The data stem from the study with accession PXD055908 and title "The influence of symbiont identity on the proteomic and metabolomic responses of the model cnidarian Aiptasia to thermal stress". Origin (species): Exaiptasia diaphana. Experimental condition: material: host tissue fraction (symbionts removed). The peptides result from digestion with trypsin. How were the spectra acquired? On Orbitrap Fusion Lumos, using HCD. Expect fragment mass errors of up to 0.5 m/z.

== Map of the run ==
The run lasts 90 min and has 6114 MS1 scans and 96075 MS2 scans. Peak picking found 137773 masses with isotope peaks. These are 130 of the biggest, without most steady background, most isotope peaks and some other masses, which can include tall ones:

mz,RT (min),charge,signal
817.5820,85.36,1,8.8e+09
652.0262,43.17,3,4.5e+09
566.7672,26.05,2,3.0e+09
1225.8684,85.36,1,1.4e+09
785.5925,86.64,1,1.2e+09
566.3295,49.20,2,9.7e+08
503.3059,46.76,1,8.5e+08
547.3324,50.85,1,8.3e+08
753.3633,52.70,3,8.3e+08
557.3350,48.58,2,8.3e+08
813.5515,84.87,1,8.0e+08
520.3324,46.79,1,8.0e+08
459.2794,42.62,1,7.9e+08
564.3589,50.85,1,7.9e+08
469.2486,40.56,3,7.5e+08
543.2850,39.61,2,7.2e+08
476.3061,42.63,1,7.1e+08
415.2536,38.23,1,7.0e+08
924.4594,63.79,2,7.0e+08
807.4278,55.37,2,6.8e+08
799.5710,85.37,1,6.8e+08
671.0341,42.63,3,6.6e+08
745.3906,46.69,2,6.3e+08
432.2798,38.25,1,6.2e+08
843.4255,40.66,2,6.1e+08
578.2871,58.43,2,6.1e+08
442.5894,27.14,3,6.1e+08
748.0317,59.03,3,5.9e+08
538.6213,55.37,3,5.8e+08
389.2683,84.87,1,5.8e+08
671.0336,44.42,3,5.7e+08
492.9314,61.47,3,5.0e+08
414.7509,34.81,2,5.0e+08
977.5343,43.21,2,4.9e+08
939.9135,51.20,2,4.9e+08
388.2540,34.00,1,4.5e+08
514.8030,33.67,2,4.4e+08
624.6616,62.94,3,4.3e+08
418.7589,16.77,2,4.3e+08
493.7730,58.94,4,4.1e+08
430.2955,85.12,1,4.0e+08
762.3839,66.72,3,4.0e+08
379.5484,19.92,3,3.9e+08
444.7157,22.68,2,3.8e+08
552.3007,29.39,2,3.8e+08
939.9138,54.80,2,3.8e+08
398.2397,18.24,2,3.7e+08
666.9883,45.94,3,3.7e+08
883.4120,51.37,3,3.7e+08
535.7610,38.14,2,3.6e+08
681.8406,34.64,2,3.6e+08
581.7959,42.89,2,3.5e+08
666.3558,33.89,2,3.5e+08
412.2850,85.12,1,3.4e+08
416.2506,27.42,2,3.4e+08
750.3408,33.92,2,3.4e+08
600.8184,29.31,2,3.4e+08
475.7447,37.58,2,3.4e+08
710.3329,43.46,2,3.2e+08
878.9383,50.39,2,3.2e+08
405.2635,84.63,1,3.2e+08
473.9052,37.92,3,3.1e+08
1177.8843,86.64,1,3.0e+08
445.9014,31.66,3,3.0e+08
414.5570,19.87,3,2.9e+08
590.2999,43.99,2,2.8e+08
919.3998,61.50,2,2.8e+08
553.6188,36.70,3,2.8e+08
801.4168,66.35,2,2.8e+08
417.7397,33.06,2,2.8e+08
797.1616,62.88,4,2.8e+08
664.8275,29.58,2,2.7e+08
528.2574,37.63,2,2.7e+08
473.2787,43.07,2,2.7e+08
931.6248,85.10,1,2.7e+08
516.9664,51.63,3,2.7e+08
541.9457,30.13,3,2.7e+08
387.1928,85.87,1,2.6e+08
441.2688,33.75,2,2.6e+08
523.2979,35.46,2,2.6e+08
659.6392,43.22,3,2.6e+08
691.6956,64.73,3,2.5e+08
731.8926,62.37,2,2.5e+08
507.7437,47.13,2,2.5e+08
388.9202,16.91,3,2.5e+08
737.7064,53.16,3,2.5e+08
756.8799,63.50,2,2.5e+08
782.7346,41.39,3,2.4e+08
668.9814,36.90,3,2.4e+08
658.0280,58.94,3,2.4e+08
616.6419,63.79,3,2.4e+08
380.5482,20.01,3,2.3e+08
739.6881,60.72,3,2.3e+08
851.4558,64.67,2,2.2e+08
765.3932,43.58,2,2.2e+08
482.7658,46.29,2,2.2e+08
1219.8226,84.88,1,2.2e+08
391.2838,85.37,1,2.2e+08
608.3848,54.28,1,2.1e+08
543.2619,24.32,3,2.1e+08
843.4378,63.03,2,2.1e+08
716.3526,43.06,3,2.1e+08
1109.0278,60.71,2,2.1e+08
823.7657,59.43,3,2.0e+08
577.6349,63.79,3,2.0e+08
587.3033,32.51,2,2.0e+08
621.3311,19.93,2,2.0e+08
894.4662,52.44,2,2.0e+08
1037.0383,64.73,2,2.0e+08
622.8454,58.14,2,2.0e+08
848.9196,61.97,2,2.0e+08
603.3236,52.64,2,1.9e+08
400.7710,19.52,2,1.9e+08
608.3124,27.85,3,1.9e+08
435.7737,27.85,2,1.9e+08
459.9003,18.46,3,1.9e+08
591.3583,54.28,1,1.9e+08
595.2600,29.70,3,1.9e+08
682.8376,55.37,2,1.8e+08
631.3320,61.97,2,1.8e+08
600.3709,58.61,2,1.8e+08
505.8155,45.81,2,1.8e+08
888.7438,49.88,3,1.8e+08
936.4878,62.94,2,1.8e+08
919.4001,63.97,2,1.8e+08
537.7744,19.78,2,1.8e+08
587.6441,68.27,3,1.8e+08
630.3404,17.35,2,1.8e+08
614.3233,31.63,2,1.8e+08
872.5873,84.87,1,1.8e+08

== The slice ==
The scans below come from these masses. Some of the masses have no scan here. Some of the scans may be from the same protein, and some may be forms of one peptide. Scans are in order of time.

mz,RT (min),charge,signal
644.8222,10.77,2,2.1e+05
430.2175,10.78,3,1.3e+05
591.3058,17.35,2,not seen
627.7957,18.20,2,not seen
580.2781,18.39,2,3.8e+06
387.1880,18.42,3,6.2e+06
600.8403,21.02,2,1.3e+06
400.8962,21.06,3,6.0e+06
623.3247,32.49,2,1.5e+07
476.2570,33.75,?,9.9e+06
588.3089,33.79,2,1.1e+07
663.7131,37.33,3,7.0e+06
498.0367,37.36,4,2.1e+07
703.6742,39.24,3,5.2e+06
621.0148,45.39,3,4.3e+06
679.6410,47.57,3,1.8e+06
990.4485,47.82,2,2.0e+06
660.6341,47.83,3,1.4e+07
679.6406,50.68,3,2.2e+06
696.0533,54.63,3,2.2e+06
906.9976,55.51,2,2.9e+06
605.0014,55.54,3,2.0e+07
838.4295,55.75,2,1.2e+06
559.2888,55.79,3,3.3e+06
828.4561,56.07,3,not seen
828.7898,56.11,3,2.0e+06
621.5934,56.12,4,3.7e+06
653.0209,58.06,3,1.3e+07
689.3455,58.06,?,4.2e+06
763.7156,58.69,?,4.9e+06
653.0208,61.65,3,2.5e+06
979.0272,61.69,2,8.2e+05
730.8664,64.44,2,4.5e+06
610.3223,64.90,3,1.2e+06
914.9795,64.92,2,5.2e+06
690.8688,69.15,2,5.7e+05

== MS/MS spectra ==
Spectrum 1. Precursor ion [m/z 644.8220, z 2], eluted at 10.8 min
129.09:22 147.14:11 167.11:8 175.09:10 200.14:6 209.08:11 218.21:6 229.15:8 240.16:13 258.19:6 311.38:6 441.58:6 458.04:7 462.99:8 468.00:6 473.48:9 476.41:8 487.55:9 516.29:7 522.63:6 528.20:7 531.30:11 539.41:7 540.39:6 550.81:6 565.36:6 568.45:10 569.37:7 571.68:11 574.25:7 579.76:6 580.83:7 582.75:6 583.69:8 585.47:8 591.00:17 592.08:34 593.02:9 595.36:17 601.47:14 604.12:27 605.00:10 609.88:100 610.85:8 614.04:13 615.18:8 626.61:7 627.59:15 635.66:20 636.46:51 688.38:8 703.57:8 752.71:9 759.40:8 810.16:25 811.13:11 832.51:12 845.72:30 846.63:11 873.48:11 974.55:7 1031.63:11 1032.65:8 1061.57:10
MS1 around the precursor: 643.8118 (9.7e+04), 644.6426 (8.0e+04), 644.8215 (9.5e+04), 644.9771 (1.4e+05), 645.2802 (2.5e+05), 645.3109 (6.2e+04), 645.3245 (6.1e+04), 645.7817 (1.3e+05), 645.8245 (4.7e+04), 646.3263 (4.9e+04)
Interpreted peaks:
147.14	y1 +K
218.21	y2 +A
476.41	y4 +EE
604.12	y5 +K
703.57	y6 +V
832.51	y7 +E
1031.63	y9 +AQ
516.29	y9(2+)
258.19	b2 +EQ
129.09	y1-18
200.14	y2-18
240.16	b2-18
635.66	p-18(2+)
605.00	y5 iso1
1032.65	y9 iso1
Putative peptide: EQAQEVKEEAK (very strong)
Source protein: Enoyl reductase (ER) domain-containing protein (A0A913XHW3)

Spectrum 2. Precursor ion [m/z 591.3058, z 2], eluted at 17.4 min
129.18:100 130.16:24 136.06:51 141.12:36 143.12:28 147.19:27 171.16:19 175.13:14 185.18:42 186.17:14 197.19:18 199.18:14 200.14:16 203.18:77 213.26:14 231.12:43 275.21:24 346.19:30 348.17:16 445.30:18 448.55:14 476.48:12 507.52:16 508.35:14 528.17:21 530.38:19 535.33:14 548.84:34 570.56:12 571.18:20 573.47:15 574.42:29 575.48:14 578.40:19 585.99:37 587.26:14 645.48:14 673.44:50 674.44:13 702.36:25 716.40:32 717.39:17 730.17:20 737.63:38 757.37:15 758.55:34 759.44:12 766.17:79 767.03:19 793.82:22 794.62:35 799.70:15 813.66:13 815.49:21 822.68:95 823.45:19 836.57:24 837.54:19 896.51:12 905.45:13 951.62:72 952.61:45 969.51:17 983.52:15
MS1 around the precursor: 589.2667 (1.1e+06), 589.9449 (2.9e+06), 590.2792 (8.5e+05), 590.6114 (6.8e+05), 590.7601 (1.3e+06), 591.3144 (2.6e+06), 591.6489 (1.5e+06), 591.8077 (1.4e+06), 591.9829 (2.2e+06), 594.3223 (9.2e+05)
Interpreted peaks:
147.19	y1 +K
275.21	y2 +K
445.30	y4 +AV
574.42	y5 +E
673.44	y6 +V
836.57	y7 +Y
951.62	y8 +D
476.48	y8(2+)
231.12	b2 +TE
346.19	b3 +D
129.18	y1-18
203.18	a2
136.06	immonium Y
575.48	y5 iso1
674.44	y6 iso1
952.61	y8 iso1
Putative peptide: TEDYVEAVKK (very strong)
Source protein: Enoyl reductase (ER) domain-containing protein (A0A913XHW3)

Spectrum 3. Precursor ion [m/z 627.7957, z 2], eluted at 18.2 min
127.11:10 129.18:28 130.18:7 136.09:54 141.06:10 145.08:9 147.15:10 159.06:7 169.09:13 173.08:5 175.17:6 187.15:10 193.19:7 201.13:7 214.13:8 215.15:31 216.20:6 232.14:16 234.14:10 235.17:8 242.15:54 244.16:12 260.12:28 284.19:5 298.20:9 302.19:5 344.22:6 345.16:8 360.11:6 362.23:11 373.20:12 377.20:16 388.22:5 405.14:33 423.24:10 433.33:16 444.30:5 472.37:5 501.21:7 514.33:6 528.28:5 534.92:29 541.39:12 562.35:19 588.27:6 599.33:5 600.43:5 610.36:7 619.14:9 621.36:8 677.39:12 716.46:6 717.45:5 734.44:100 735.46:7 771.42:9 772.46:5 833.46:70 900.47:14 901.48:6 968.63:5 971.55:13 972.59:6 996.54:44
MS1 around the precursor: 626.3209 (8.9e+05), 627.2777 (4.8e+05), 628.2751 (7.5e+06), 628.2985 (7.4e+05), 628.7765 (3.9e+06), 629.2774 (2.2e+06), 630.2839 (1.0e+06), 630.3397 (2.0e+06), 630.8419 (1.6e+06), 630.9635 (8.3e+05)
Interpreted peaks:
147.15	y1 +K
244.16	y2 +P
444.30	y4 +EA
541.39	y5 +P
771.42	y7 +TE
900.47	y8 +E
971.55	y9 +A
534.92	y10(2+) +P
187.15	b2 +DA
284.19	b3 +P
129.18	y1-18
298.20	y3-17
377.20	y7-18(2+)
169.09	b2-18
159.06	a2
619.14	p-18(2+)
772.46	y7 iso1
901.48	y8 iso1
972.59	y9 iso1
Putative peptide: DAPAETEPEAPK (strong)
Source protein: Enoyl reductase (ER) domain-containing protein (A0A913XHW3)

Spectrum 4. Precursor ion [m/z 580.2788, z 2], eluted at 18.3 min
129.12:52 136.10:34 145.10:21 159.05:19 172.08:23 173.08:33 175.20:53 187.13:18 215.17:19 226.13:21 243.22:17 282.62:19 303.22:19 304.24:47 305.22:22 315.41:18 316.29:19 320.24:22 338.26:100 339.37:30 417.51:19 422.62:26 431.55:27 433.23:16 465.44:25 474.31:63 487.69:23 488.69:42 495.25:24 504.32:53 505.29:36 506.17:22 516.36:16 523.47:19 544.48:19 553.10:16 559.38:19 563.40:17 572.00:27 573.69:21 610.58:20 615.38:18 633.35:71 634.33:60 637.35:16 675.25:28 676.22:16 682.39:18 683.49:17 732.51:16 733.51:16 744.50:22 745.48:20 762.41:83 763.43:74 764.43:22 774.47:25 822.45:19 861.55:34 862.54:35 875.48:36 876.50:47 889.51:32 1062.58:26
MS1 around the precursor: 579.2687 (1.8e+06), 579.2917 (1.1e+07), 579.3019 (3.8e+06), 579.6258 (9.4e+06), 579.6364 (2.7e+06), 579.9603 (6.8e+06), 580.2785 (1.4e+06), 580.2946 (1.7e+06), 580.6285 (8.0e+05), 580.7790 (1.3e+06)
Interpreted peaks:
175.20	y1 +R
338.26	y2 +Y
637.35	y5 +AID
774.47	y6 +H
889.51	y7 +D
172.08	b2 +NG
822.45	b8
320.24	y2-18
243.22	a3
523.47	y9(2+) or b5
136.10	immonium Y
Putative peptide: NGVDHAIDYR (very strong)
Source protein: Enoyl reductase (ER) domain-containing protein (A0A913XHW3)

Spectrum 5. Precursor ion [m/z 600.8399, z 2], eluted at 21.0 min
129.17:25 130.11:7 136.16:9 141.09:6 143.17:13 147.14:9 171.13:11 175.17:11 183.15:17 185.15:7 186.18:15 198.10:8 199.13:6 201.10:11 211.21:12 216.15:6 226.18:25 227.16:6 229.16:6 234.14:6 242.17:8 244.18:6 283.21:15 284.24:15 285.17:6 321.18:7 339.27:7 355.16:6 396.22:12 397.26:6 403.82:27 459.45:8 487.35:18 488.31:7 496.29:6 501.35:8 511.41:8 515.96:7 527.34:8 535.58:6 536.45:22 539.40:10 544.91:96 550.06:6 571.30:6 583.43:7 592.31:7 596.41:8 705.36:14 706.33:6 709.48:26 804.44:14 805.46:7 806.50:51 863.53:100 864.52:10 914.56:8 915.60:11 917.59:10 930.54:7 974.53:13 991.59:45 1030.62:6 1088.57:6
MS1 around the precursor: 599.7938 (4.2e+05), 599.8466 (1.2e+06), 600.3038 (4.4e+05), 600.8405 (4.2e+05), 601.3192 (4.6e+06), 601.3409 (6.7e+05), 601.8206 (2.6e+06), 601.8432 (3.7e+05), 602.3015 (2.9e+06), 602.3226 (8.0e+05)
Interpreted peaks:
147.14	y1 +K
234.14	y2 +S
511.41	y5 +GGY
705.36	y7 +GH
804.44	y8 +V
917.59	y9 +L
459.45	y9(2+)
1030.62	y10 +I
515.96	y10(2+)
171.13	b2 +AV
284.24	b3 +I
496.29	b5 +LV
129.17	y1-18
216.15	y2-18
143.17	a2
136.16	immonium Y
706.33	y7 iso1
805.46	y8 iso1
Putative peptide: AVILVGHGGYSK (strong)
Source protein: Enoyl reductase (ER) domain-containing protein (A0A913XHW3)

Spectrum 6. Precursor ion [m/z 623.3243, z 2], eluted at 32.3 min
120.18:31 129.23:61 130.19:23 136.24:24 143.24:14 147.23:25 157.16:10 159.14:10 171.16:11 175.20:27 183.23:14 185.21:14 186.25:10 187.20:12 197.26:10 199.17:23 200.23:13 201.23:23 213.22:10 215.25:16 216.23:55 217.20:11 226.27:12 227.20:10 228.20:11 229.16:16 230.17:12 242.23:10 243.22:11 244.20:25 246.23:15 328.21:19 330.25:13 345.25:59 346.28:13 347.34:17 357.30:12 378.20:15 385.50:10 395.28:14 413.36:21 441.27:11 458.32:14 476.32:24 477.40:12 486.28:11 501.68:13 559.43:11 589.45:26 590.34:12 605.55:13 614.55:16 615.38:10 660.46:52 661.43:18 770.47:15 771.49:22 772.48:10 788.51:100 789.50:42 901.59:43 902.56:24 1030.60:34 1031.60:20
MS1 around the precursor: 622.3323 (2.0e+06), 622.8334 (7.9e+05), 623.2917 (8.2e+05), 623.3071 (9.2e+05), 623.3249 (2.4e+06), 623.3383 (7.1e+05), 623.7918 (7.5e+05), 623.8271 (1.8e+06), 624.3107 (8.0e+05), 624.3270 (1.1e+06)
Interpreted peaks:
175.20	y1 +R
246.23	y2 +A
347.34	y3 +T
476.32	y4 +E
589.45	y5 +I
660.46	y6 +A
788.51	y7 +Q
901.59	y8 +I
1030.60	y9 +E
216.23	b2 +TN
345.25	b3 +E
458.32	b4 +I
770.47	b7 +QAI
157.16	y1-18
228.20	y2-18
229.16	y2-17
330.25	y3-17
771.49	y7-17
199.17	b2-17
328.21	b3-17
441.27	b4-17
614.55	p-18(2+)
590.34	y5 iso1
661.43	y6 iso1
772.48	y7-17 iso1
789.50	y7 iso1
902.56	y8 iso1
1031.60	y9 iso1
Putative peptide: TNEIQAIETAR (very strong)
Source protein: UBC core domain-containing protein (A0A913XNG2)

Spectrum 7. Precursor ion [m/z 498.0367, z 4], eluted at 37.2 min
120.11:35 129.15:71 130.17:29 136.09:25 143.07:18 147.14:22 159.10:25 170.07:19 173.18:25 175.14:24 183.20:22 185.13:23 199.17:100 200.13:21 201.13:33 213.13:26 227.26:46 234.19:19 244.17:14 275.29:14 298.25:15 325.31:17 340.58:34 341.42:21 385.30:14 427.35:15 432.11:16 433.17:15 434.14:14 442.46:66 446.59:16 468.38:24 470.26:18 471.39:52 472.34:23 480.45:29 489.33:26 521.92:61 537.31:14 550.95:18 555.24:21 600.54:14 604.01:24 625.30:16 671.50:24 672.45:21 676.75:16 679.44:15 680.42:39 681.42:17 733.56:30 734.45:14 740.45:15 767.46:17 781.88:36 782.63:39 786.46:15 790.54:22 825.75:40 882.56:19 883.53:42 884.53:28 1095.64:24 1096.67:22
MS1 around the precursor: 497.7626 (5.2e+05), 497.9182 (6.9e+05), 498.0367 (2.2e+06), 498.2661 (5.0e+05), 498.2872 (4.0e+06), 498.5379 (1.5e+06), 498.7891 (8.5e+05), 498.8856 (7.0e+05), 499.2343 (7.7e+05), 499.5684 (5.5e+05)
Interpreted peaks:
147.14	y1 +K
275.29	y2 +K
471.39	y4 +PV
600.54	y5 +E
671.50	y6 +A
786.46	y7 +D
883.53	y8 +P
442.46	y8(2+)
1095.64	y10 +PD
733.56	y13(2+) +LKE
781.88	y14(2+) +P
521.92	y14(3+)
825.75	y15(2+) +S
227.26	b2 +IL
427.35	b4 +LS
129.15	y1-18
604.01	y11-18(2+)
199.17	a2
884.53	y8 iso1
Putative peptide: ILLSPLKEPDPDAEPVKK (very strong)
Source protein: Enoyl reductase (ER) domain-containing protein (A0A913XHW3)

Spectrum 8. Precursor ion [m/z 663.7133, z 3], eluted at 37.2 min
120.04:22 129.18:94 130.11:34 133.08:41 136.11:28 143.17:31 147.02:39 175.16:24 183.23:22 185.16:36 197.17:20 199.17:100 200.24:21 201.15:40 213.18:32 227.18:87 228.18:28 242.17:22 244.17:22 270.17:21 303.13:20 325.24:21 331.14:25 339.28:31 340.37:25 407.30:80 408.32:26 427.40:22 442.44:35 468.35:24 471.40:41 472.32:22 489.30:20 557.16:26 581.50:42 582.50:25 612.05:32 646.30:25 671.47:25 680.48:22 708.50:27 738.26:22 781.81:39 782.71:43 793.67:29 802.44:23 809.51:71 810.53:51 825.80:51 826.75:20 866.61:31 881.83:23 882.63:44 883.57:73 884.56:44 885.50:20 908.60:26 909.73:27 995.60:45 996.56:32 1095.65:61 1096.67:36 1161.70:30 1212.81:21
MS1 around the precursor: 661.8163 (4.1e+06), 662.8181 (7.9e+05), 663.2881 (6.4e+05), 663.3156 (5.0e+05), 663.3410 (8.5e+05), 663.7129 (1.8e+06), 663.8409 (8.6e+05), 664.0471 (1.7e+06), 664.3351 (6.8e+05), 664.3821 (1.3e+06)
Same neutral mass as scan 7, in a different charge state and at about the same time. Shared peaks include scan 7's y1, y4, y6, y8, y8(2+), y10, y14(2+) and y15(2+).
Interpreted peaks:
147.02	y1 +K
471.40	y4 +PVK
671.47	y6 +AE
883.57	y8 +PD
442.44	y8(2+)
1095.65	y10 +PD
489.30	y13(3+) +LKE
781.81	y14(2+) +P
825.80	y15(2+) +S
227.18	b2 +IL
427.40	b4 +LS
129.18	y1-18
199.17	a2
884.56	y8 iso1
1096.67	y10 iso1
Putative peptide: ILLSPLKEPDPDAEPVKK (strong)
Source protein: Enoyl reductase (ER) domain-containing protein (A0A913XHW3)

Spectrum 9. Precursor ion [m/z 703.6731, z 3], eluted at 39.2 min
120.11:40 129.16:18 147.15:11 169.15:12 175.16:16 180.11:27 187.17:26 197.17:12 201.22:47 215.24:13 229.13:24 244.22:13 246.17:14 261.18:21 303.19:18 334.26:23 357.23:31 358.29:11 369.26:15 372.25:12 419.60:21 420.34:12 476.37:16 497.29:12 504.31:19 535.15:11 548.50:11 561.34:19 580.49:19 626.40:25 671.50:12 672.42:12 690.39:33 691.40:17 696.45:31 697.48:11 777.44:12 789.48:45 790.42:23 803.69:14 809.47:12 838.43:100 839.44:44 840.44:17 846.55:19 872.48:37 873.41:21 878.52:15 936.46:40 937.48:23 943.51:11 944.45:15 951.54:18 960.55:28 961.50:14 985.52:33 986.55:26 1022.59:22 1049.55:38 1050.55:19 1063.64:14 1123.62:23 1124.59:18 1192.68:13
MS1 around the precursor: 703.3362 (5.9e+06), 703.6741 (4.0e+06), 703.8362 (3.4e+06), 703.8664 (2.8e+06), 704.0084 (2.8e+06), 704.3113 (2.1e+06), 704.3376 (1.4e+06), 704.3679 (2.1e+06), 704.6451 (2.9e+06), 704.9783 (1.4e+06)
Interpreted peaks:
175.16	y1 +R
246.17	y2 +A
497.29	y4 +HN
626.40	y5 +E
838.43	y7 +PD
951.54	y8 +L
1022.59	y9 +A
1123.62	y10 +T
261.18	b2 +LM(ox)
504.31	b4 +NE
872.48	b8
985.52	b9 +I
357.23	b3-18
672.42	a6
476.37	y8(2+) or a4
358.29	b3-18 iso1
839.44	y7 iso1
873.41	b8 iso1
1124.59	y10 iso1
Putative peptide: LM(ox)NEPVDGITALPDEHNAR at M+1 (very strong)
Source protein: UBC core domain-containing protein (A0A913XNG2)

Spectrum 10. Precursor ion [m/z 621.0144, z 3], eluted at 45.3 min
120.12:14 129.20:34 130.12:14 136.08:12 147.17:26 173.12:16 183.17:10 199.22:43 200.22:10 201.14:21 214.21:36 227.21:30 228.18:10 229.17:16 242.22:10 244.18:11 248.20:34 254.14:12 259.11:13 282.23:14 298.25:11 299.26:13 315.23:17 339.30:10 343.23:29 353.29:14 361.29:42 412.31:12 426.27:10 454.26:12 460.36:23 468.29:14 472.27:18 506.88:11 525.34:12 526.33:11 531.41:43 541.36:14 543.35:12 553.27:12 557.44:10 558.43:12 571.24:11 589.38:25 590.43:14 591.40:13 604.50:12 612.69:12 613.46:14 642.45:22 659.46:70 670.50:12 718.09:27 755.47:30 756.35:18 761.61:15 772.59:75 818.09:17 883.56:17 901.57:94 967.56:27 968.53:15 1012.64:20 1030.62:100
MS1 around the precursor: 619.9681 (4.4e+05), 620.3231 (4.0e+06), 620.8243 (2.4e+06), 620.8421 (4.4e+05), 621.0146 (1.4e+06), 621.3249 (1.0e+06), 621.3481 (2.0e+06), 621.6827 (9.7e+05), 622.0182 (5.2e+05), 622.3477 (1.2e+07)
Compared with scan 7, this peptide measures about 128.10 Da lighter. Shared peaks include that scan's b2 and y1. Moved by the same mass: that scan's y4 to 343.23 (y3 here), y5 to 472.27 (y4 here), y6 to 543.35 (y5 here), y8 to 755.47 (y7 here), y10 to 967.56 (y9 here).
Interpreted peaks:
147.17	y1 +K
343.23	y3 +PV
472.27	y4 +E
543.35	y5 +A
755.47	y7 +PD
967.56	y9 +PD
718.09	y13(2+)
761.61	y14(2+) +S
818.09	y15(2+) +L
227.21	b2 +IL
214.21	b4(2+) +LS
129.20	y1-18
229.17	y2-17
454.26	y4-18
525.34	y5-18
199.22	a2
756.35	y7 iso1
968.53	y9 iso1
Putative peptide: ILLSPLKEPDPDAEPVK (very strong)
Source protein: Enoyl reductase (ER) domain-containing protein (A0A913XHW3)

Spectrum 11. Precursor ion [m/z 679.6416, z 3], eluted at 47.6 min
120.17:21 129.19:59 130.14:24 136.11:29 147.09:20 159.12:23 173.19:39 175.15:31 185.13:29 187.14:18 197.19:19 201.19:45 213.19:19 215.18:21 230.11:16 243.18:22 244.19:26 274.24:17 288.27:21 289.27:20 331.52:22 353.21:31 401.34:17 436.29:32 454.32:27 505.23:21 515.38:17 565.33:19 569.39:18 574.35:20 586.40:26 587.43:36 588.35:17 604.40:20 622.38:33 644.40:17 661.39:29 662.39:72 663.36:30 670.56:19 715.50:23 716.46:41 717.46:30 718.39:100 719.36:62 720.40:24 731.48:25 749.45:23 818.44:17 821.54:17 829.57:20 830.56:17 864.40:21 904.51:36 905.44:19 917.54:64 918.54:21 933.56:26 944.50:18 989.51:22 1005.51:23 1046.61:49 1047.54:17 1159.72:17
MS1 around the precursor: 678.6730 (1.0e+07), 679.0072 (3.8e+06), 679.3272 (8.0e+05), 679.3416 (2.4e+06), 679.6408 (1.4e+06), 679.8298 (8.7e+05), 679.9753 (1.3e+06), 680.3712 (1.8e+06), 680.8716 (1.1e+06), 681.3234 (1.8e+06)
Interpreted peaks:
175.15	y1 +R
565.33	y5
662.39	y6 +P
749.45	y7 +S
864.40	y8 +D
505.23	b3 +(cam)-YFH
604.40	b4 +V
818.44	b6 +DV
989.51	b8 +NG
587.43	b10(2+) +PS
215.18	y2-17
644.40	y6-18
731.48	y7-18
586.40	b4-18
120.17	immonium F
136.11	immonium Y
663.36	y6 iso1
Putative peptide: (cam)-YFHVDVNGPSDSPFEGGR (weak); or YFH(cam)VDVNGPSDSPFEGGR (very weak)
Source protein: UBC core domain-containing protein (A0A913XNG2), if the peptide is right

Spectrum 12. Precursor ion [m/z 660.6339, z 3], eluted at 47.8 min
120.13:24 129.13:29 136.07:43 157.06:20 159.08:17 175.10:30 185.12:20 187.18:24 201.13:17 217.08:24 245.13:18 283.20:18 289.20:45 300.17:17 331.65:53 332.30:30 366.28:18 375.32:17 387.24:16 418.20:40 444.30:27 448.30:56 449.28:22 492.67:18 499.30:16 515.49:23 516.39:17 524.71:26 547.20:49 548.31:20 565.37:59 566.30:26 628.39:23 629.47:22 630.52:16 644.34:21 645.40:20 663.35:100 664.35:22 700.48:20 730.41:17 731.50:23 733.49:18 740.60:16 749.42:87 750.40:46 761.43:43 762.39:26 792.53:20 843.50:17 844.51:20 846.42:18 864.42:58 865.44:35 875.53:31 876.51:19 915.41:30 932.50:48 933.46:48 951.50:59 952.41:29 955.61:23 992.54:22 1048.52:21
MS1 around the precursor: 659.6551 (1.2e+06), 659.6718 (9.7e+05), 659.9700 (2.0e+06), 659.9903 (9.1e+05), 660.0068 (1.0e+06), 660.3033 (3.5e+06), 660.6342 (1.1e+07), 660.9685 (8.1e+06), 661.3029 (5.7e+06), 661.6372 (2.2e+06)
Interpreted peaks:
175.10	y1 +R
289.20	y3 +GG
418.20	y4 +E
565.37	y5 +F
749.42	y7 +SP
375.32	y7(2+)
864.42	y8 +D
951.50	y9 +S
1048.52	y10 +P
524.71	y10(2+)
448.30	b3 +YFH
547.20	b4 +V
761.43	b6 +DV
932.50	b8 +NG
515.49	b9(2+) +P
283.20	a2 or y5(2+)
331.65	b5(2+) or y6(2+)
644.34	b5-18 or y6-18
846.42	b15(2+) or y8-18
120.13	immonium F
136.07	immonium Y
449.28	b3 iso1
566.30	y5 iso1
750.40	y7 iso1
762.39	b6 iso1
865.44	y8 iso1
952.41	y9 iso1
Putative peptide: YFHVDVNGPSDSPFEGGR (very strong)
Source protein: UBC core domain-containing protein (A0A913XNG2)

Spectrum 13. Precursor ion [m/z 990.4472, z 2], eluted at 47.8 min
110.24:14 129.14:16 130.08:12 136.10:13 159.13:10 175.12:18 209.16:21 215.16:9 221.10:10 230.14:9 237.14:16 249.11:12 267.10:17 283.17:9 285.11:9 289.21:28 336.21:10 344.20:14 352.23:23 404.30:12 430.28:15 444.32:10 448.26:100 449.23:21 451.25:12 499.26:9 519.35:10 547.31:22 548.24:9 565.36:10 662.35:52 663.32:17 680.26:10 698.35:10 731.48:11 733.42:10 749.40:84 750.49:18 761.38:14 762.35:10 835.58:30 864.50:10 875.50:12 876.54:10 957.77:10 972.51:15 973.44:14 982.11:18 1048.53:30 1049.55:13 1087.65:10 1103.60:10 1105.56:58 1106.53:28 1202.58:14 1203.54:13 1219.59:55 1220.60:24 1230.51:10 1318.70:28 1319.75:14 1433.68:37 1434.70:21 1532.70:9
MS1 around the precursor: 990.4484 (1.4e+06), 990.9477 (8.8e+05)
Same neutral mass as scan 12, at another charge and at about the same time. Recurring here: scan 12's b4, b6, y1, y3, y5, y7, y8 and y10.
Interpreted peaks:
175.12	y1 +R
289.21	y3 +GG
565.36	y5 +FE
749.40	y7 +SP
864.50	y8 +D
1048.53	y10 +PS
1105.56	y11 +G
1219.59	y12 +N
1318.70	y13 +V
1433.68	y14 +D
1532.70	y15 +V
835.58	y16(2+) +H
448.26	b3 +YFH
547.31	b4 +V
761.38	b6 +DV
875.50	b7 +N
215.16	y2-17
731.48	y7-18
1202.58	y12-17
430.28	b3-18
283.17	a2
519.35	a4
733.42	a6
662.35	y6 or b5
110.24	immonium H
449.23	b3 iso1
548.24	b4 iso1
750.49	y7 iso1
1049.55	y10 iso1
1106.53	y11 iso1
1203.54	y12-17 iso1
1220.60	y12 iso1
1319.75	y13 iso1
1434.70	y14 iso1
Putative peptide: YFHVDVNGPSDSPFEGGR (very strong)
Source protein: UBC core domain-containing protein (A0A913XNG2)

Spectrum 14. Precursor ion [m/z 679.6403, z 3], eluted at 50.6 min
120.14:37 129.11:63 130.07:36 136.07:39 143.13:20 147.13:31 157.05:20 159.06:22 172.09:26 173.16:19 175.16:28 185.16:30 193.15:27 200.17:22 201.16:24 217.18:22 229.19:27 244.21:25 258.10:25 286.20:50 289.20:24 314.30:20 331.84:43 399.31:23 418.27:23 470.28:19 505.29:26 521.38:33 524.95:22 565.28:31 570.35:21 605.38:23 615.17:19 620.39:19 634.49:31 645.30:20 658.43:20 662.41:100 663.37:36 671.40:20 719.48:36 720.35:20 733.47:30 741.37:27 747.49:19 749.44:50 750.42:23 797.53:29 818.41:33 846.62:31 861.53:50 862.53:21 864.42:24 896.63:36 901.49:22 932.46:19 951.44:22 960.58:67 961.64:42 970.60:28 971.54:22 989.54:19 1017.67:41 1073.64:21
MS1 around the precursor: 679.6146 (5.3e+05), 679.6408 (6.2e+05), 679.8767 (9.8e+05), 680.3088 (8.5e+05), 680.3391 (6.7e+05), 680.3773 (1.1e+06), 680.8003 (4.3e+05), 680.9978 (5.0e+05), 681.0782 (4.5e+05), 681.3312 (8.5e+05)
Interpreted peaks:
175.16	y1 +R
289.20	y3 +GG
418.27	y4 +E
565.28	y5 +F
662.41	y6 +P
331.84	y6(2+)
749.44	y7 +S
864.42	y8 +D
951.44	y9 +S
524.95	y10(2+) +P
505.29	b3 +YFH(cam)
719.48	b5 +VD
818.41	b6 +V
932.46	b7 +N
989.54	b8 +G
120.14	immonium F
136.07	immonium Y
663.37	y6 iso1
720.35	b5 iso1
750.42	y7 iso1
Putative peptide: YFH(cam)VDVNGPSDSPFEGGR (weak); or (cam)-YFHVDVNGPSDSPFEGGR (very weak)
Source protein: UBC core domain-containing protein (A0A913XNG2), if the peptide is right

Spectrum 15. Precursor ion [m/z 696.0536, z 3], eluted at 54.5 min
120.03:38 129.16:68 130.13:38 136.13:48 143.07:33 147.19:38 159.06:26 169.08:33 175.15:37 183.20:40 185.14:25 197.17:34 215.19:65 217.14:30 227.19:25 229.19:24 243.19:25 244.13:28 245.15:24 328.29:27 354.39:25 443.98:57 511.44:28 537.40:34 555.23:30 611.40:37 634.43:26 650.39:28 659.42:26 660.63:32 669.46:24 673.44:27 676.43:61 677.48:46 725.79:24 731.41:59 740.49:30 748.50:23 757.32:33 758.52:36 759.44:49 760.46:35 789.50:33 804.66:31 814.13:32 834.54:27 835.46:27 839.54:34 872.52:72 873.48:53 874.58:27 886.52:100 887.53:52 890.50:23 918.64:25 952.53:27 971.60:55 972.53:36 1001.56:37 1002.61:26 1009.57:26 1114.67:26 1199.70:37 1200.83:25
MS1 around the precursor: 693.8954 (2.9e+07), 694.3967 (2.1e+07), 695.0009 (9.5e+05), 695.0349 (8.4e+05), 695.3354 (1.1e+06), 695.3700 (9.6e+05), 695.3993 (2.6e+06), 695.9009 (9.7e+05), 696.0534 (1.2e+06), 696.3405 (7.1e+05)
Interpreted peaks:
147.19	y1 +K
676.43	y7
789.50	y8 +L
886.52	y9 +P
443.98	y9(2+)
1001.56	y10 +D
1114.67	y11 +L
759.44	b7
872.52	b8 +L
971.60	b9 +V
1199.70	b11 +LD
129.16	y1-18
659.42	y7-17
887.53	y9 iso1
972.53	b9 iso1
1002.61	y10 iso1
1200.83	b11 iso1
Putative peptide: KITDSVDLVLDPLGGADTKK at M+1 (strong)
Source protein: Enoyl reductase (ER) domain-containing protein (A0A913XHW3)

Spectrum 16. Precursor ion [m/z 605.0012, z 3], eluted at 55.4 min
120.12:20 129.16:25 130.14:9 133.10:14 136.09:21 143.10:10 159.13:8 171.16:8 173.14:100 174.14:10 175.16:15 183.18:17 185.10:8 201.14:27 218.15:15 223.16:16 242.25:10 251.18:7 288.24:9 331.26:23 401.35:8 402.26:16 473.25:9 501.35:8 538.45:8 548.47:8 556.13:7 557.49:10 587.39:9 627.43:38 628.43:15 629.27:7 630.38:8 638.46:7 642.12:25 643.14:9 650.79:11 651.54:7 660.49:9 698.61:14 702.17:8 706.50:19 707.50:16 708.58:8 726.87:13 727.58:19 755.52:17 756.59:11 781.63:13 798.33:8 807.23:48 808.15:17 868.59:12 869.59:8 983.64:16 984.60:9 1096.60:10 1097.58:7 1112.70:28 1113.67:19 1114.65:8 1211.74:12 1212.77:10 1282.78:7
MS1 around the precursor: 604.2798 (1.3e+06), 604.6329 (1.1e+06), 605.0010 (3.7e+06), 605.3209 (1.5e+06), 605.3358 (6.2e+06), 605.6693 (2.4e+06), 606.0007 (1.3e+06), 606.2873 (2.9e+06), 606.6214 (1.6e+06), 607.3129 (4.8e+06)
Interpreted peaks:
175.16	y1 +R
288.24	y2 +L
401.35	y3 +L
627.43	y5 +PE
755.52	y6 +K
868.59	y7 +I
983.64	y8 +D
1112.70	y9 +E
1211.74	y10 +V
1282.78	y11 +A
642.12	y11(2+)
698.61	y12(2+) +L
726.87	y13(2+) +G
807.23	y14(2+) +C(cam)
538.45	y14(3+)
201.14	b2 +TV
473.25	b9(2+)
183.18	b2-18
173.14	a2
628.43	y5 iso1
869.59	y7 iso1
984.60	y8 iso1
1113.67	y9 iso1
1212.77	y10 iso1
Putative peptide: TVC(cam)GLAVEDIKPELLR (very strong)
Source protein: Enoyl reductase (ER) domain-containing protein (A0A913XHW3)

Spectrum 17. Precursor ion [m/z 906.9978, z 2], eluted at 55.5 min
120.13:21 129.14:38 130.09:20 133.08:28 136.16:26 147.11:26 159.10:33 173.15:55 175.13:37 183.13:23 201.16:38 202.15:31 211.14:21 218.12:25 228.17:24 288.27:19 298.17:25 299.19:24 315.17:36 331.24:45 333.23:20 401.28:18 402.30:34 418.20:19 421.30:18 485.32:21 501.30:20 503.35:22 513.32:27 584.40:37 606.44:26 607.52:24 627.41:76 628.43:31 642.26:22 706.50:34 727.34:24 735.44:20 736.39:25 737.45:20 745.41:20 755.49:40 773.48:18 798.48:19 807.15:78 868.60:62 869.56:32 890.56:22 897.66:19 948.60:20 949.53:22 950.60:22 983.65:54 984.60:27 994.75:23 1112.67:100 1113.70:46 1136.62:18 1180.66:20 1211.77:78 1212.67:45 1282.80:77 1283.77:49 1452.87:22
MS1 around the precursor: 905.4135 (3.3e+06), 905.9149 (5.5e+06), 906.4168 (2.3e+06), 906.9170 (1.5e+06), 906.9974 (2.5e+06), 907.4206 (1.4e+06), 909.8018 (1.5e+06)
Same neutral mass as scan 16, at another charge and at about the same time. The peaks in common include scan 16's y5, y6, y7, y8, y9, y10, y11 and y14(2+).
Interpreted peaks:
175.13	y1 +R
288.27	y2 +L
401.28	y3 +L
627.41	y5 +PE
755.49	y6 +K
868.60	y7 +I
983.65	y8 +D
1112.67	y9 +E
1211.77	y10 +V
606.44	y10(2+)
1282.80	y11 +A
1452.87	y13 +GL
807.15	y14(2+) +C(cam)
201.16	b2 +TV
418.20	b4 +C(cam)G
183.13	b2-18
584.40	b6-18
173.15	a2
333.23	a3
503.35	a5
513.32	b5-18 or y4-17
642.26	y11(2+) or b12(2+)
628.43	y5 iso1
869.56	y7 iso1
984.60	y8 iso1
1113.70	y9 iso1
1212.67	y10 iso1
Putative peptide: TVC(cam)GLAVEDIKPELLR (very strong)
Source protein: Enoyl reductase (ER) domain-containing protein (A0A913XHW3)

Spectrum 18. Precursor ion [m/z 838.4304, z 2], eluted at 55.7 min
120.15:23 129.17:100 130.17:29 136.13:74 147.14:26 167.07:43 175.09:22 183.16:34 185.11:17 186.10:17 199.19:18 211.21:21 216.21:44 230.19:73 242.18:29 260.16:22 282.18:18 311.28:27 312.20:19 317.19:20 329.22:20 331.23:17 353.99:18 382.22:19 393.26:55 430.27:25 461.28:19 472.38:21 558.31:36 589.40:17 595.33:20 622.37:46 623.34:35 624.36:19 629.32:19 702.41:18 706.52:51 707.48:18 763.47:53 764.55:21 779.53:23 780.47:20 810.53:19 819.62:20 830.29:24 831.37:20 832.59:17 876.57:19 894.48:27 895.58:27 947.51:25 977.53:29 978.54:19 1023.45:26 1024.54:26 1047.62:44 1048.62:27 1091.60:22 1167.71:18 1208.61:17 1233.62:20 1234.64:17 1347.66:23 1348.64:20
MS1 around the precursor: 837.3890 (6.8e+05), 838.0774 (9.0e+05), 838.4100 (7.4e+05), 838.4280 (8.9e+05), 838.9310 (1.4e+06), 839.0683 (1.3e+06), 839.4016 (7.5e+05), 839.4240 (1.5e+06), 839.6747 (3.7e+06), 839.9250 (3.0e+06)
Interpreted peaks:
147.14	y1 +K
260.16	y2 +I
331.23	y3 +A
589.40	y5 +EE
702.41	y6 +L
1047.62	y9 +SEE
1233.62	y10 +W
1347.66	y11 +N
216.21	b2 +SK
329.22	b3 +L
629.32	b5 +NW
129.17	y1-18
242.18	y2-18
199.19	b2-17
311.28	b3-18
1048.62	y9 iso1
1234.64	y10 iso1
1348.64	y11 iso1
Putative peptide: SKLNWSEELEEAIK (very strong)
Source protein: Uncharacterized protein (A0A913YRT9)

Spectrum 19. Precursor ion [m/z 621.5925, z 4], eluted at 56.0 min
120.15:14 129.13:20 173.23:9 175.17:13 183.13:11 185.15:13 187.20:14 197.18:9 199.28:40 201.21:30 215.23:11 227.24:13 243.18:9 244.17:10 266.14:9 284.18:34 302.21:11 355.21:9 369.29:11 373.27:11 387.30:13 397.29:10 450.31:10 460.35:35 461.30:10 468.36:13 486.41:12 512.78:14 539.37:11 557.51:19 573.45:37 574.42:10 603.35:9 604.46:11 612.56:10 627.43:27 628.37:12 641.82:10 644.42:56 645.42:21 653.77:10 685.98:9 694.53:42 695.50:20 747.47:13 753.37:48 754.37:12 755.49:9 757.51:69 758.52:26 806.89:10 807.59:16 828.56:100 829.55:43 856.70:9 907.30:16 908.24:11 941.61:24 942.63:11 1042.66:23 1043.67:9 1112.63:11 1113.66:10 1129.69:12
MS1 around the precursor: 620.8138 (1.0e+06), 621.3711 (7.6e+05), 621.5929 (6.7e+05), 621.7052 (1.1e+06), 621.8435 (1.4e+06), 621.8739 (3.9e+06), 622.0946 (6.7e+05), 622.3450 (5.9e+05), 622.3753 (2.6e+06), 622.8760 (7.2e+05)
Against scan 16, this peptide measures about 670.36 Da heavier. Recurring here: scan 16's y1, y5, y9 and y14(2+).
Interpreted peaks:
175.17	y1 +R
201.21	y3(2+) +LL
627.43	y5 +PE
1112.63	y9
806.89	y14(2+)
856.70	y15(2+) +V
907.30	y16(2+) +T
753.37	y20(3+)
227.24	b2 +LI
199.28	a2
628.37	y5 iso1
1113.66	y9 iso1
Putative peptide: LISDNKTVC(cam)GLAVEDIKPELLR (very strong)
Source protein: Enoyl reductase (ER) domain-containing protein (A0A913XHW3)

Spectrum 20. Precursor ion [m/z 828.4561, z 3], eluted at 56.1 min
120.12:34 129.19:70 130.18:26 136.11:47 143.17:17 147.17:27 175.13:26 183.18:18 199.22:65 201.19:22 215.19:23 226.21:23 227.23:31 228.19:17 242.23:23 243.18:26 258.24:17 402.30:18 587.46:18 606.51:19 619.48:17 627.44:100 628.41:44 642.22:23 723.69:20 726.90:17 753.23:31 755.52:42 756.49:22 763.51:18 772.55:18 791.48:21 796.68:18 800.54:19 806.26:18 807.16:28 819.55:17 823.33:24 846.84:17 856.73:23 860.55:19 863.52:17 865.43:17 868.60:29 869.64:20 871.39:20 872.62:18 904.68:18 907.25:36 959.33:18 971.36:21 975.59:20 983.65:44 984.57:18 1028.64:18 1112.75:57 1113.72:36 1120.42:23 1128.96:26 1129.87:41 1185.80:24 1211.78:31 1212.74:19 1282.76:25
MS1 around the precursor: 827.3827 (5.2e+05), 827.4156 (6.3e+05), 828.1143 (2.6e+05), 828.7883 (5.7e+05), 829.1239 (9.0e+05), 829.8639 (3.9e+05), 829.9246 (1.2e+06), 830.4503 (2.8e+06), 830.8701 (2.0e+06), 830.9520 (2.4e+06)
The same neutral mass as scan 19, at another charge and at about the same time. The peaks in common include that scan's y1, y3(2+), y5, y9, y14(2+), y15(2+), y16(2+) and y20(3+).
Interpreted peaks:
175.13	y1 +R
201.19	y3(2+) +LL
627.44	y5 +PE
755.52	y6 +K
868.60	y7 +I
983.65	y8 +D
1112.75	y9 +E
1211.78	y10 +V
606.51	y10(2+)
1282.76	y11 +A
807.16	y14(2+) +C(cam)GL
856.73	y15(2+) +V
907.25	y16(2+) +T
971.36	y17(2+) +K
753.23	y20(3+) +SDN
1185.80	y21(2+) +I
227.23	b2 +LI
772.55	b7
871.39	b8 +V
199.22	a2
628.41	y5 iso1
756.49	y6 iso1
869.64	y7 iso1
984.57	y8 iso1
1113.72	y9 iso1
1212.74	y10 iso1
Putative peptide: LISDNKTVC(cam)GLAVEDIKPELLR (very strong)
Source protein: Enoyl reductase (ER) domain-containing protein (A0A913XHW3)

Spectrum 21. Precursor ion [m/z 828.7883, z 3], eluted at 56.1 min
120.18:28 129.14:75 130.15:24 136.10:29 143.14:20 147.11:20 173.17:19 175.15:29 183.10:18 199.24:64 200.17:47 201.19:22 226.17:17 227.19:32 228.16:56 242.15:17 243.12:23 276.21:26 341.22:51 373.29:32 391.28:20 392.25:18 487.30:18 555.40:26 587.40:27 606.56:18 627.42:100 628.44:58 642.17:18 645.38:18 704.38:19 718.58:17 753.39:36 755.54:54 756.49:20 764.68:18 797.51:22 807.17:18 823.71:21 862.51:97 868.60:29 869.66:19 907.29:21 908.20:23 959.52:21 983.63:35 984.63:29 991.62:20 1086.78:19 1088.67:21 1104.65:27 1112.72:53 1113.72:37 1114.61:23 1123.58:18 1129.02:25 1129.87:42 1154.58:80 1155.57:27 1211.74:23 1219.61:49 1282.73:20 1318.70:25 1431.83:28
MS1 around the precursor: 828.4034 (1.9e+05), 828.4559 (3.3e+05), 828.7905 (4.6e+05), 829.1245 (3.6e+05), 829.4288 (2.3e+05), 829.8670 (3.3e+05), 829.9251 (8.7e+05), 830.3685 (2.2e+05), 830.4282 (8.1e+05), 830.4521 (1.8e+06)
Interpreted peaks:
175.15	y1 +R
627.42	y5
755.54	y6 +K
868.60	y7 +I
983.63	y8 +D
1112.72	y9 +E
1211.74	y10 +V
606.56	y10(2+)
1282.73	y11 +A
642.17	y11(2+)
807.17	y14(2+) +C(cam)GL
907.29	y16(2+) +TV
1129.02	y20(2+)
753.39	y20(3+)
227.19	b2 +LI
1088.67	b10
199.24	a2
756.49	y6 iso1
869.66	y7 iso1
1113.72	y9 iso1
Putative peptide: LISDNKTVC(cam)GLAVEDIKPELLR at M+1 (very strong)
Source protein: Enoyl reductase (ER) domain-containing protein (A0A913XHW3)

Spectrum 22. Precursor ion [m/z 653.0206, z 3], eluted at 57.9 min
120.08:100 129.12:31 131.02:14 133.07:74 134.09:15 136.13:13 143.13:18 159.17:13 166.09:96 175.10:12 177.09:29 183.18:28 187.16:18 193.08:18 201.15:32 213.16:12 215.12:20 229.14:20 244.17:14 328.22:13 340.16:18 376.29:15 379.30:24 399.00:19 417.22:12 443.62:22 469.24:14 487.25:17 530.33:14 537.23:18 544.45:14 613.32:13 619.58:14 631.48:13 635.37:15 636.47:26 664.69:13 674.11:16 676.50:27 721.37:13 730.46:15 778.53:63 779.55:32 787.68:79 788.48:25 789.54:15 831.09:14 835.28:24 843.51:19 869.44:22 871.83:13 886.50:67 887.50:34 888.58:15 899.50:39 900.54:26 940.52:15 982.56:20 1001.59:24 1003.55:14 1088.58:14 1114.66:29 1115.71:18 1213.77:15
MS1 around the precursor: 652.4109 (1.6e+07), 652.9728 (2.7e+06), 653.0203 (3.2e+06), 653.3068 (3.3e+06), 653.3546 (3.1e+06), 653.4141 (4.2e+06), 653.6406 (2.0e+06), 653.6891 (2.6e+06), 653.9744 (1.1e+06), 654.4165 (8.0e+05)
Interpreted peaks:
376.29	y3 +TKK
619.58	y6 +GAD
676.50	y7 +G
886.50	y9 +PL
1001.59	y10 +D
1114.66	y11 +L
1213.77	y12 +V
721.37	y14(2+) +DL
215.12	b2 +IT
417.22	b4 +DS
631.48	b6 +VD
843.51	b8 +LV
129.12	y1-18
544.45	y5-18
613.32	b6-18
187.16	a2
887.50	y9 iso1
1115.71	y11 iso1
Putative peptide: ITDSVDLVLDPLGGADTKK (very strong)
Source protein: Enoyl reductase (ER) domain-containing protein (A0A913XHW3)

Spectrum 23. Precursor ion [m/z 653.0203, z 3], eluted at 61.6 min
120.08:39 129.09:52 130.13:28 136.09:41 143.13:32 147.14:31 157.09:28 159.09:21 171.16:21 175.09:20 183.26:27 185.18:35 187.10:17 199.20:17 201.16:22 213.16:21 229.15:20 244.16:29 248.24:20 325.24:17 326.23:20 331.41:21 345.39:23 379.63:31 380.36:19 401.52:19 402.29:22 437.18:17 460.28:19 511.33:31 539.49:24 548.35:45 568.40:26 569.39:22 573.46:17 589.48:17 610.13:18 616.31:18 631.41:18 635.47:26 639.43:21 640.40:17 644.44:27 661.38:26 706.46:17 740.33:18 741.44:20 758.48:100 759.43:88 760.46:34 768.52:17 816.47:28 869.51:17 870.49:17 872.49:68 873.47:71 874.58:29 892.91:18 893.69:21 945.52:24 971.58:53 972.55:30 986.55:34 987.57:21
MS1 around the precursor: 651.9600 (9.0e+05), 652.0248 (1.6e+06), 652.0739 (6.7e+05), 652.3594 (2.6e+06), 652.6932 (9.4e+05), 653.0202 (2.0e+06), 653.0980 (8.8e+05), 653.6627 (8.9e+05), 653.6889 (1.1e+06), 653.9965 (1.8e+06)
Interpreted peaks:
147.14	y1 +K
248.24	y2 +T
548.35	y6
661.38	y7 +L
331.41	y7(2+)
758.48	y8 +P
873.47	y9 +D
986.55	y10 +L
644.44	b6
380.36	b7(2+) +D
872.49	b8 +L
971.58	b9 +V
129.09	y1-18
325.24	b3-18
326.23	b3-17
437.18	y9(2+) or b8(2+)
874.58	y9 iso1
972.55	b9 iso1
987.57	y10 iso1
Putative peptide: KITDSVDLVLDPLGGADTK (very strong)
Source protein: Enoyl reductase (ER) domain-containing protein (A0A913XHW3)

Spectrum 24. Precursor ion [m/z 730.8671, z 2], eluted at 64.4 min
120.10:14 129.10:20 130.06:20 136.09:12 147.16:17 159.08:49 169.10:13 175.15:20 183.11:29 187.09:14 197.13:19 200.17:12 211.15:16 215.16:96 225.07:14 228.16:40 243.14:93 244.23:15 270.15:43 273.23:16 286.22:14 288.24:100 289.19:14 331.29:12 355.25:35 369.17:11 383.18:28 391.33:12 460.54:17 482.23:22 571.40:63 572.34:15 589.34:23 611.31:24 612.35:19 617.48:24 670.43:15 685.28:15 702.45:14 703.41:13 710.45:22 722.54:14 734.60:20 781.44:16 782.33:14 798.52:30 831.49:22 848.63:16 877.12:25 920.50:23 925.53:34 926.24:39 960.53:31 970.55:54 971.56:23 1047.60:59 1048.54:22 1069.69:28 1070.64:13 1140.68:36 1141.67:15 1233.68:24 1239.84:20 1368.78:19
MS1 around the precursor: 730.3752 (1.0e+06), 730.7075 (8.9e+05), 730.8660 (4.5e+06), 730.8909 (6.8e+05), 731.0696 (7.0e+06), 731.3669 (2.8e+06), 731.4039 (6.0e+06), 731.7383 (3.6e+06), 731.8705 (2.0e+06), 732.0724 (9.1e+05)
Relative to scan 18, the neutral mass is about 215.13 Da lighter. Recurring here: that scan's y1, y3, y5, y6, y9 and y10.
Interpreted peaks:
147.16	y1 +K
331.29	y3 +AI
589.34	y5 +EE
702.45	y6 +L
831.49	y7 +E
960.53	y8 +E
1047.60	y9 +S
1233.68	y10 +W
617.48	y10(2+)
228.16	b2 +LN
129.10	y1-18
211.15	b2-17
200.17	a2
159.08	immonium W
1048.54	y9 iso1
Putative peptide: LNWSEELEEAIK (very strong)
Source protein: Uncharacterized protein (A0A913YRT9)

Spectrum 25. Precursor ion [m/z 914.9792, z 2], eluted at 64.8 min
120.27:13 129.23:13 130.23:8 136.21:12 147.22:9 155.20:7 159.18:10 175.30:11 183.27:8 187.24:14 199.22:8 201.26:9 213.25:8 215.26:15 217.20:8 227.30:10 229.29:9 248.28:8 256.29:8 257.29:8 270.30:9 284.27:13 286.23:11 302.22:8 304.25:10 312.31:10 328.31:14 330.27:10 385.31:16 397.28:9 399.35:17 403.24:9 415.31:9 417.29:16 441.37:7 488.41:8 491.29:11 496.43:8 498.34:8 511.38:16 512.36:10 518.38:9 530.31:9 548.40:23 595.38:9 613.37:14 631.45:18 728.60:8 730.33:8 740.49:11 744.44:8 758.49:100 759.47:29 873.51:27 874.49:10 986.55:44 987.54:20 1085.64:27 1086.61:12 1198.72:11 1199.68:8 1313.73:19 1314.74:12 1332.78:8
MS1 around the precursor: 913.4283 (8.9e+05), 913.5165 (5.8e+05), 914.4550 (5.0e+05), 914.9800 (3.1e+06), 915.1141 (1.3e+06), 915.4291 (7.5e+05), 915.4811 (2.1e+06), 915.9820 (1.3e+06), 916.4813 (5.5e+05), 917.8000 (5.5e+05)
Against scan 23, this peptide measures about 128.10 Da lighter. Shared peaks include that scan's y1, y2, y6, y8, y9 and y10. Shifted by that mass: that scan's b8 to 744.44 (b7 here).
Interpreted peaks:
147.22	y1 +K
248.28	y2 +T
491.29	y5 +GAD
548.40	y6 +G
758.49	y8 +PL
873.51	y9 +D
986.55	y10 +L
1085.64	y11 +V
1198.72	y12 +L
1313.73	y13 +D
215.26	b2 +IT
330.27	b3 +D
417.29	b4 +S
631.45	b6 +VD
744.44	b7 +L
129.23	y1-18
530.31	y6-18
740.49	y8-18
312.31	b3-18
399.35	b4-18
498.34	b5-18
613.37	b6-18
187.24	a2
302.22	a3
488.41	a5
759.47	y8 iso1
874.49	y9 iso1
987.54	y10 iso1
1086.61	y11 iso1
1199.68	y12 iso1
1314.74	y13 iso1
Putative peptide: ITDSVDLVLDPLGGADTK (very strong)
Source protein: Enoyl reductase (ER) domain-containing protein (A0A913XHW3)

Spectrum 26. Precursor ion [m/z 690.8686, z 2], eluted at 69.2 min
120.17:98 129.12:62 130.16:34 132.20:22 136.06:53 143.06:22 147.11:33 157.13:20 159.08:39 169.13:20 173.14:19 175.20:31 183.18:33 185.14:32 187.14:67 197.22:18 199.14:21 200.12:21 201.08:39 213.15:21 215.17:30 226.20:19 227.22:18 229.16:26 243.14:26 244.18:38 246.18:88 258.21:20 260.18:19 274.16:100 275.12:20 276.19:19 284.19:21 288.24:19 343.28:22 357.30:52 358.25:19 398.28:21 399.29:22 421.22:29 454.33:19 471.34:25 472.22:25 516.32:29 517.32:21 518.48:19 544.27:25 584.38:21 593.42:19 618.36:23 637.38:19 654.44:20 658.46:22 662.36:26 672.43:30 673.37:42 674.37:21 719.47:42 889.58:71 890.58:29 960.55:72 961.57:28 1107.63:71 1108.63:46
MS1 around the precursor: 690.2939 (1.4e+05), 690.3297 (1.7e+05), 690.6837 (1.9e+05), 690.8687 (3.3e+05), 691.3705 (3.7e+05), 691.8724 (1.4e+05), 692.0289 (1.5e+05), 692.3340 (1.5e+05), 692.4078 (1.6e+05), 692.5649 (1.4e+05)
Interpreted peaks:
147.11	y1 +K
260.18	y2 +L
357.30	y3 +P
471.34	y4 +N
618.36	y5 +F
719.47	y6 +T
889.58	y8 +GL
960.55	y9 +A
1107.63	y10 +F
274.16	b2 +SW
421.22	b3 +F
662.36	b6 +AGL
129.12	y1-18
454.33	y4-17
246.18	a2
120.17	immonium F
159.08	immonium W
890.58	y8 iso1
961.57	y9 iso1
1108.63	y10 iso1
Putative peptide: SWFAGLTFNPLK (very strong)
Source protein: Enoyl reductase (ER) domain-containing protein (A0A913XHW3)

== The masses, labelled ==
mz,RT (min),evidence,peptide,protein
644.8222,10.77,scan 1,EQAQEVKEEAK,Enoyl reductase (ER) domain-containing protein (A0A913XHW3)
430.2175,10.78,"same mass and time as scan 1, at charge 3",EQAQEVKEEAK,Enoyl reductase (ER) domain-containing protein (A0A913XHW3)
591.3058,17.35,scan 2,TEDYVEAVKK,Enoyl reductase (ER) domain-containing protein (A0A913XHW3)
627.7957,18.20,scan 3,DAPAETEPEAPK,Enoyl reductase (ER) domain-containing protein (A0A913XHW3)
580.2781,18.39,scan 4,NGVDHAIDYR,Enoyl reductase (ER) domain-containing protein (A0A913XHW3)
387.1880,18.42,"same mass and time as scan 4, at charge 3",NGVDHAIDYR,Enoyl reductase (ER) domain-containing protein (A0A913XHW3)
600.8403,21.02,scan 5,AVILVGHGGYSK,Enoyl reductase (ER) domain-containing protein (A0A913XHW3)
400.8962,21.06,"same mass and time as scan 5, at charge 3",AVILVGHGGYSK,Enoyl reductase (ER) domain-containing protein (A0A913XHW3)
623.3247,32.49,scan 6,TNEIQAIETAR,UBC core domain-containing protein (A0A913XNG2)
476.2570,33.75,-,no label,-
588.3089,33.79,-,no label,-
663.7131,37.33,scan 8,ILLSPLKEPDPDAEPVKK,Enoyl reductase (ER) domain-containing protein (A0A913XHW3)
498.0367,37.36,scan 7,ILLSPLKEPDPDAEPVKK,Enoyl reductase (ER) domain-containing protein (A0A913XHW3)
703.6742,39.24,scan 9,LM(ox)NEPVDGITALPDEHNAR at M+1,UBC core domain-containing protein (A0A913XNG2)
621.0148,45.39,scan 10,ILLSPLKEPDPDAEPVK,Enoyl reductase (ER) domain-containing protein (A0A913XHW3)
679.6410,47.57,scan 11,(cam)-YFHVDVNGPSDSPFEGGR (only a guess),"UBC core domain-containing protein (A0A913XNG2), if the peptide is right"
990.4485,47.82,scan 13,YFHVDVNGPSDSPFEGGR,UBC core domain-containing protein (A0A913XNG2)
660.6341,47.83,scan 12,YFHVDVNGPSDSPFEGGR,UBC core domain-containing protein (A0A913XNG2)
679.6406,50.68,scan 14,YFH(cam)VDVNGPSDSPFEGGR (only a guess),"UBC core domain-containing protein (A0A913XNG2), if the peptide is right"
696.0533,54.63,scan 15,KITDSVDLVLDPLGGADTKK at M+1,Enoyl reductase (ER) domain-containing protein (A0A913XHW3)
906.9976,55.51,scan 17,TVC(cam)GLAVEDIKPELLR,Enoyl reductase (ER) domain-containing protein (A0A913XHW3)
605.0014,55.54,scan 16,TVC(cam)GLAVEDIKPELLR,Enoyl reductase (ER) domain-containing protein (A0A913XHW3)
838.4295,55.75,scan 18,SKLNWSEELEEAIK,Uncharacterized protein (A0A913YRT9)
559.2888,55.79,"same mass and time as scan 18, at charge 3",SKLNWSEELEEAIK,Uncharacterized protein (A0A913YRT9)
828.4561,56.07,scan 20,LISDNKTVC(cam)GLAVEDIKPELLR,Enoyl reductase (ER) domain-containing protein (A0A913XHW3)
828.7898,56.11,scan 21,LISDNKTVC(cam)GLAVEDIKPELLR at M+1,Enoyl reductase (ER) domain-containing protein (A0A913XHW3)
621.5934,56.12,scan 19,LISDNKTVC(cam)GLAVEDIKPELLR,Enoyl reductase (ER) domain-containing protein (A0A913XHW3)
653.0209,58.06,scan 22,ITDSVDLVLDPLGGADTKK,Enoyl reductase (ER) domain-containing protein (A0A913XHW3)
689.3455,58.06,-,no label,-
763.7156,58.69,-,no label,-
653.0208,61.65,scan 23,KITDSVDLVLDPLGGADTK,Enoyl reductase (ER) domain-containing protein (A0A913XHW3)
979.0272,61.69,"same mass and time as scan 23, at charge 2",KITDSVDLVLDPLGGADTK,Enoyl reductase (ER) domain-containing protein (A0A913XHW3)
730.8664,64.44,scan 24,LNWSEELEEAIK,Uncharacterized protein (A0A913YRT9)
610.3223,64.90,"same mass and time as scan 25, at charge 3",ITDSVDLVLDPLGGADTK,Enoyl reductase (ER) domain-containing protein (A0A913XHW3)
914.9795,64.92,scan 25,ITDSVDLVLDPLGGADTK,Enoyl reductase (ER) domain-containing protein (A0A913XHW3)
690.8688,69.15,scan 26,SWFAGLTFNPLK,Enoyl reductase (ER) domain-containing protein (A0A913XHW3)

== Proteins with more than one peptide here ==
- Scans 1, 2, 3, 4, 5, 7, 8, 10, 15, 16, 17, 19, 20, 21, 22, 23, 25 and 26: 14 peptides of Enoyl reductase (ER) domain-containing protein (A0A913XHW3). These scans cover residues 10-21, 43-54, 224-262, 294-327, 371-388 and 503-513 of its 628 residues.
- Scans 6, 9, 12 and 13: 3 peptides of UBC core domain-containing protein (A0A913XNG2). These scans cover residues 16-52 and 132-142 of its 152 residues. Scans 11 and 14 may belong here too.
- Scans 18 and 24: 2 peptides of Uncharacterized protein (A0A913YRT9). These scans cover residues 262-275 of its 640 residues.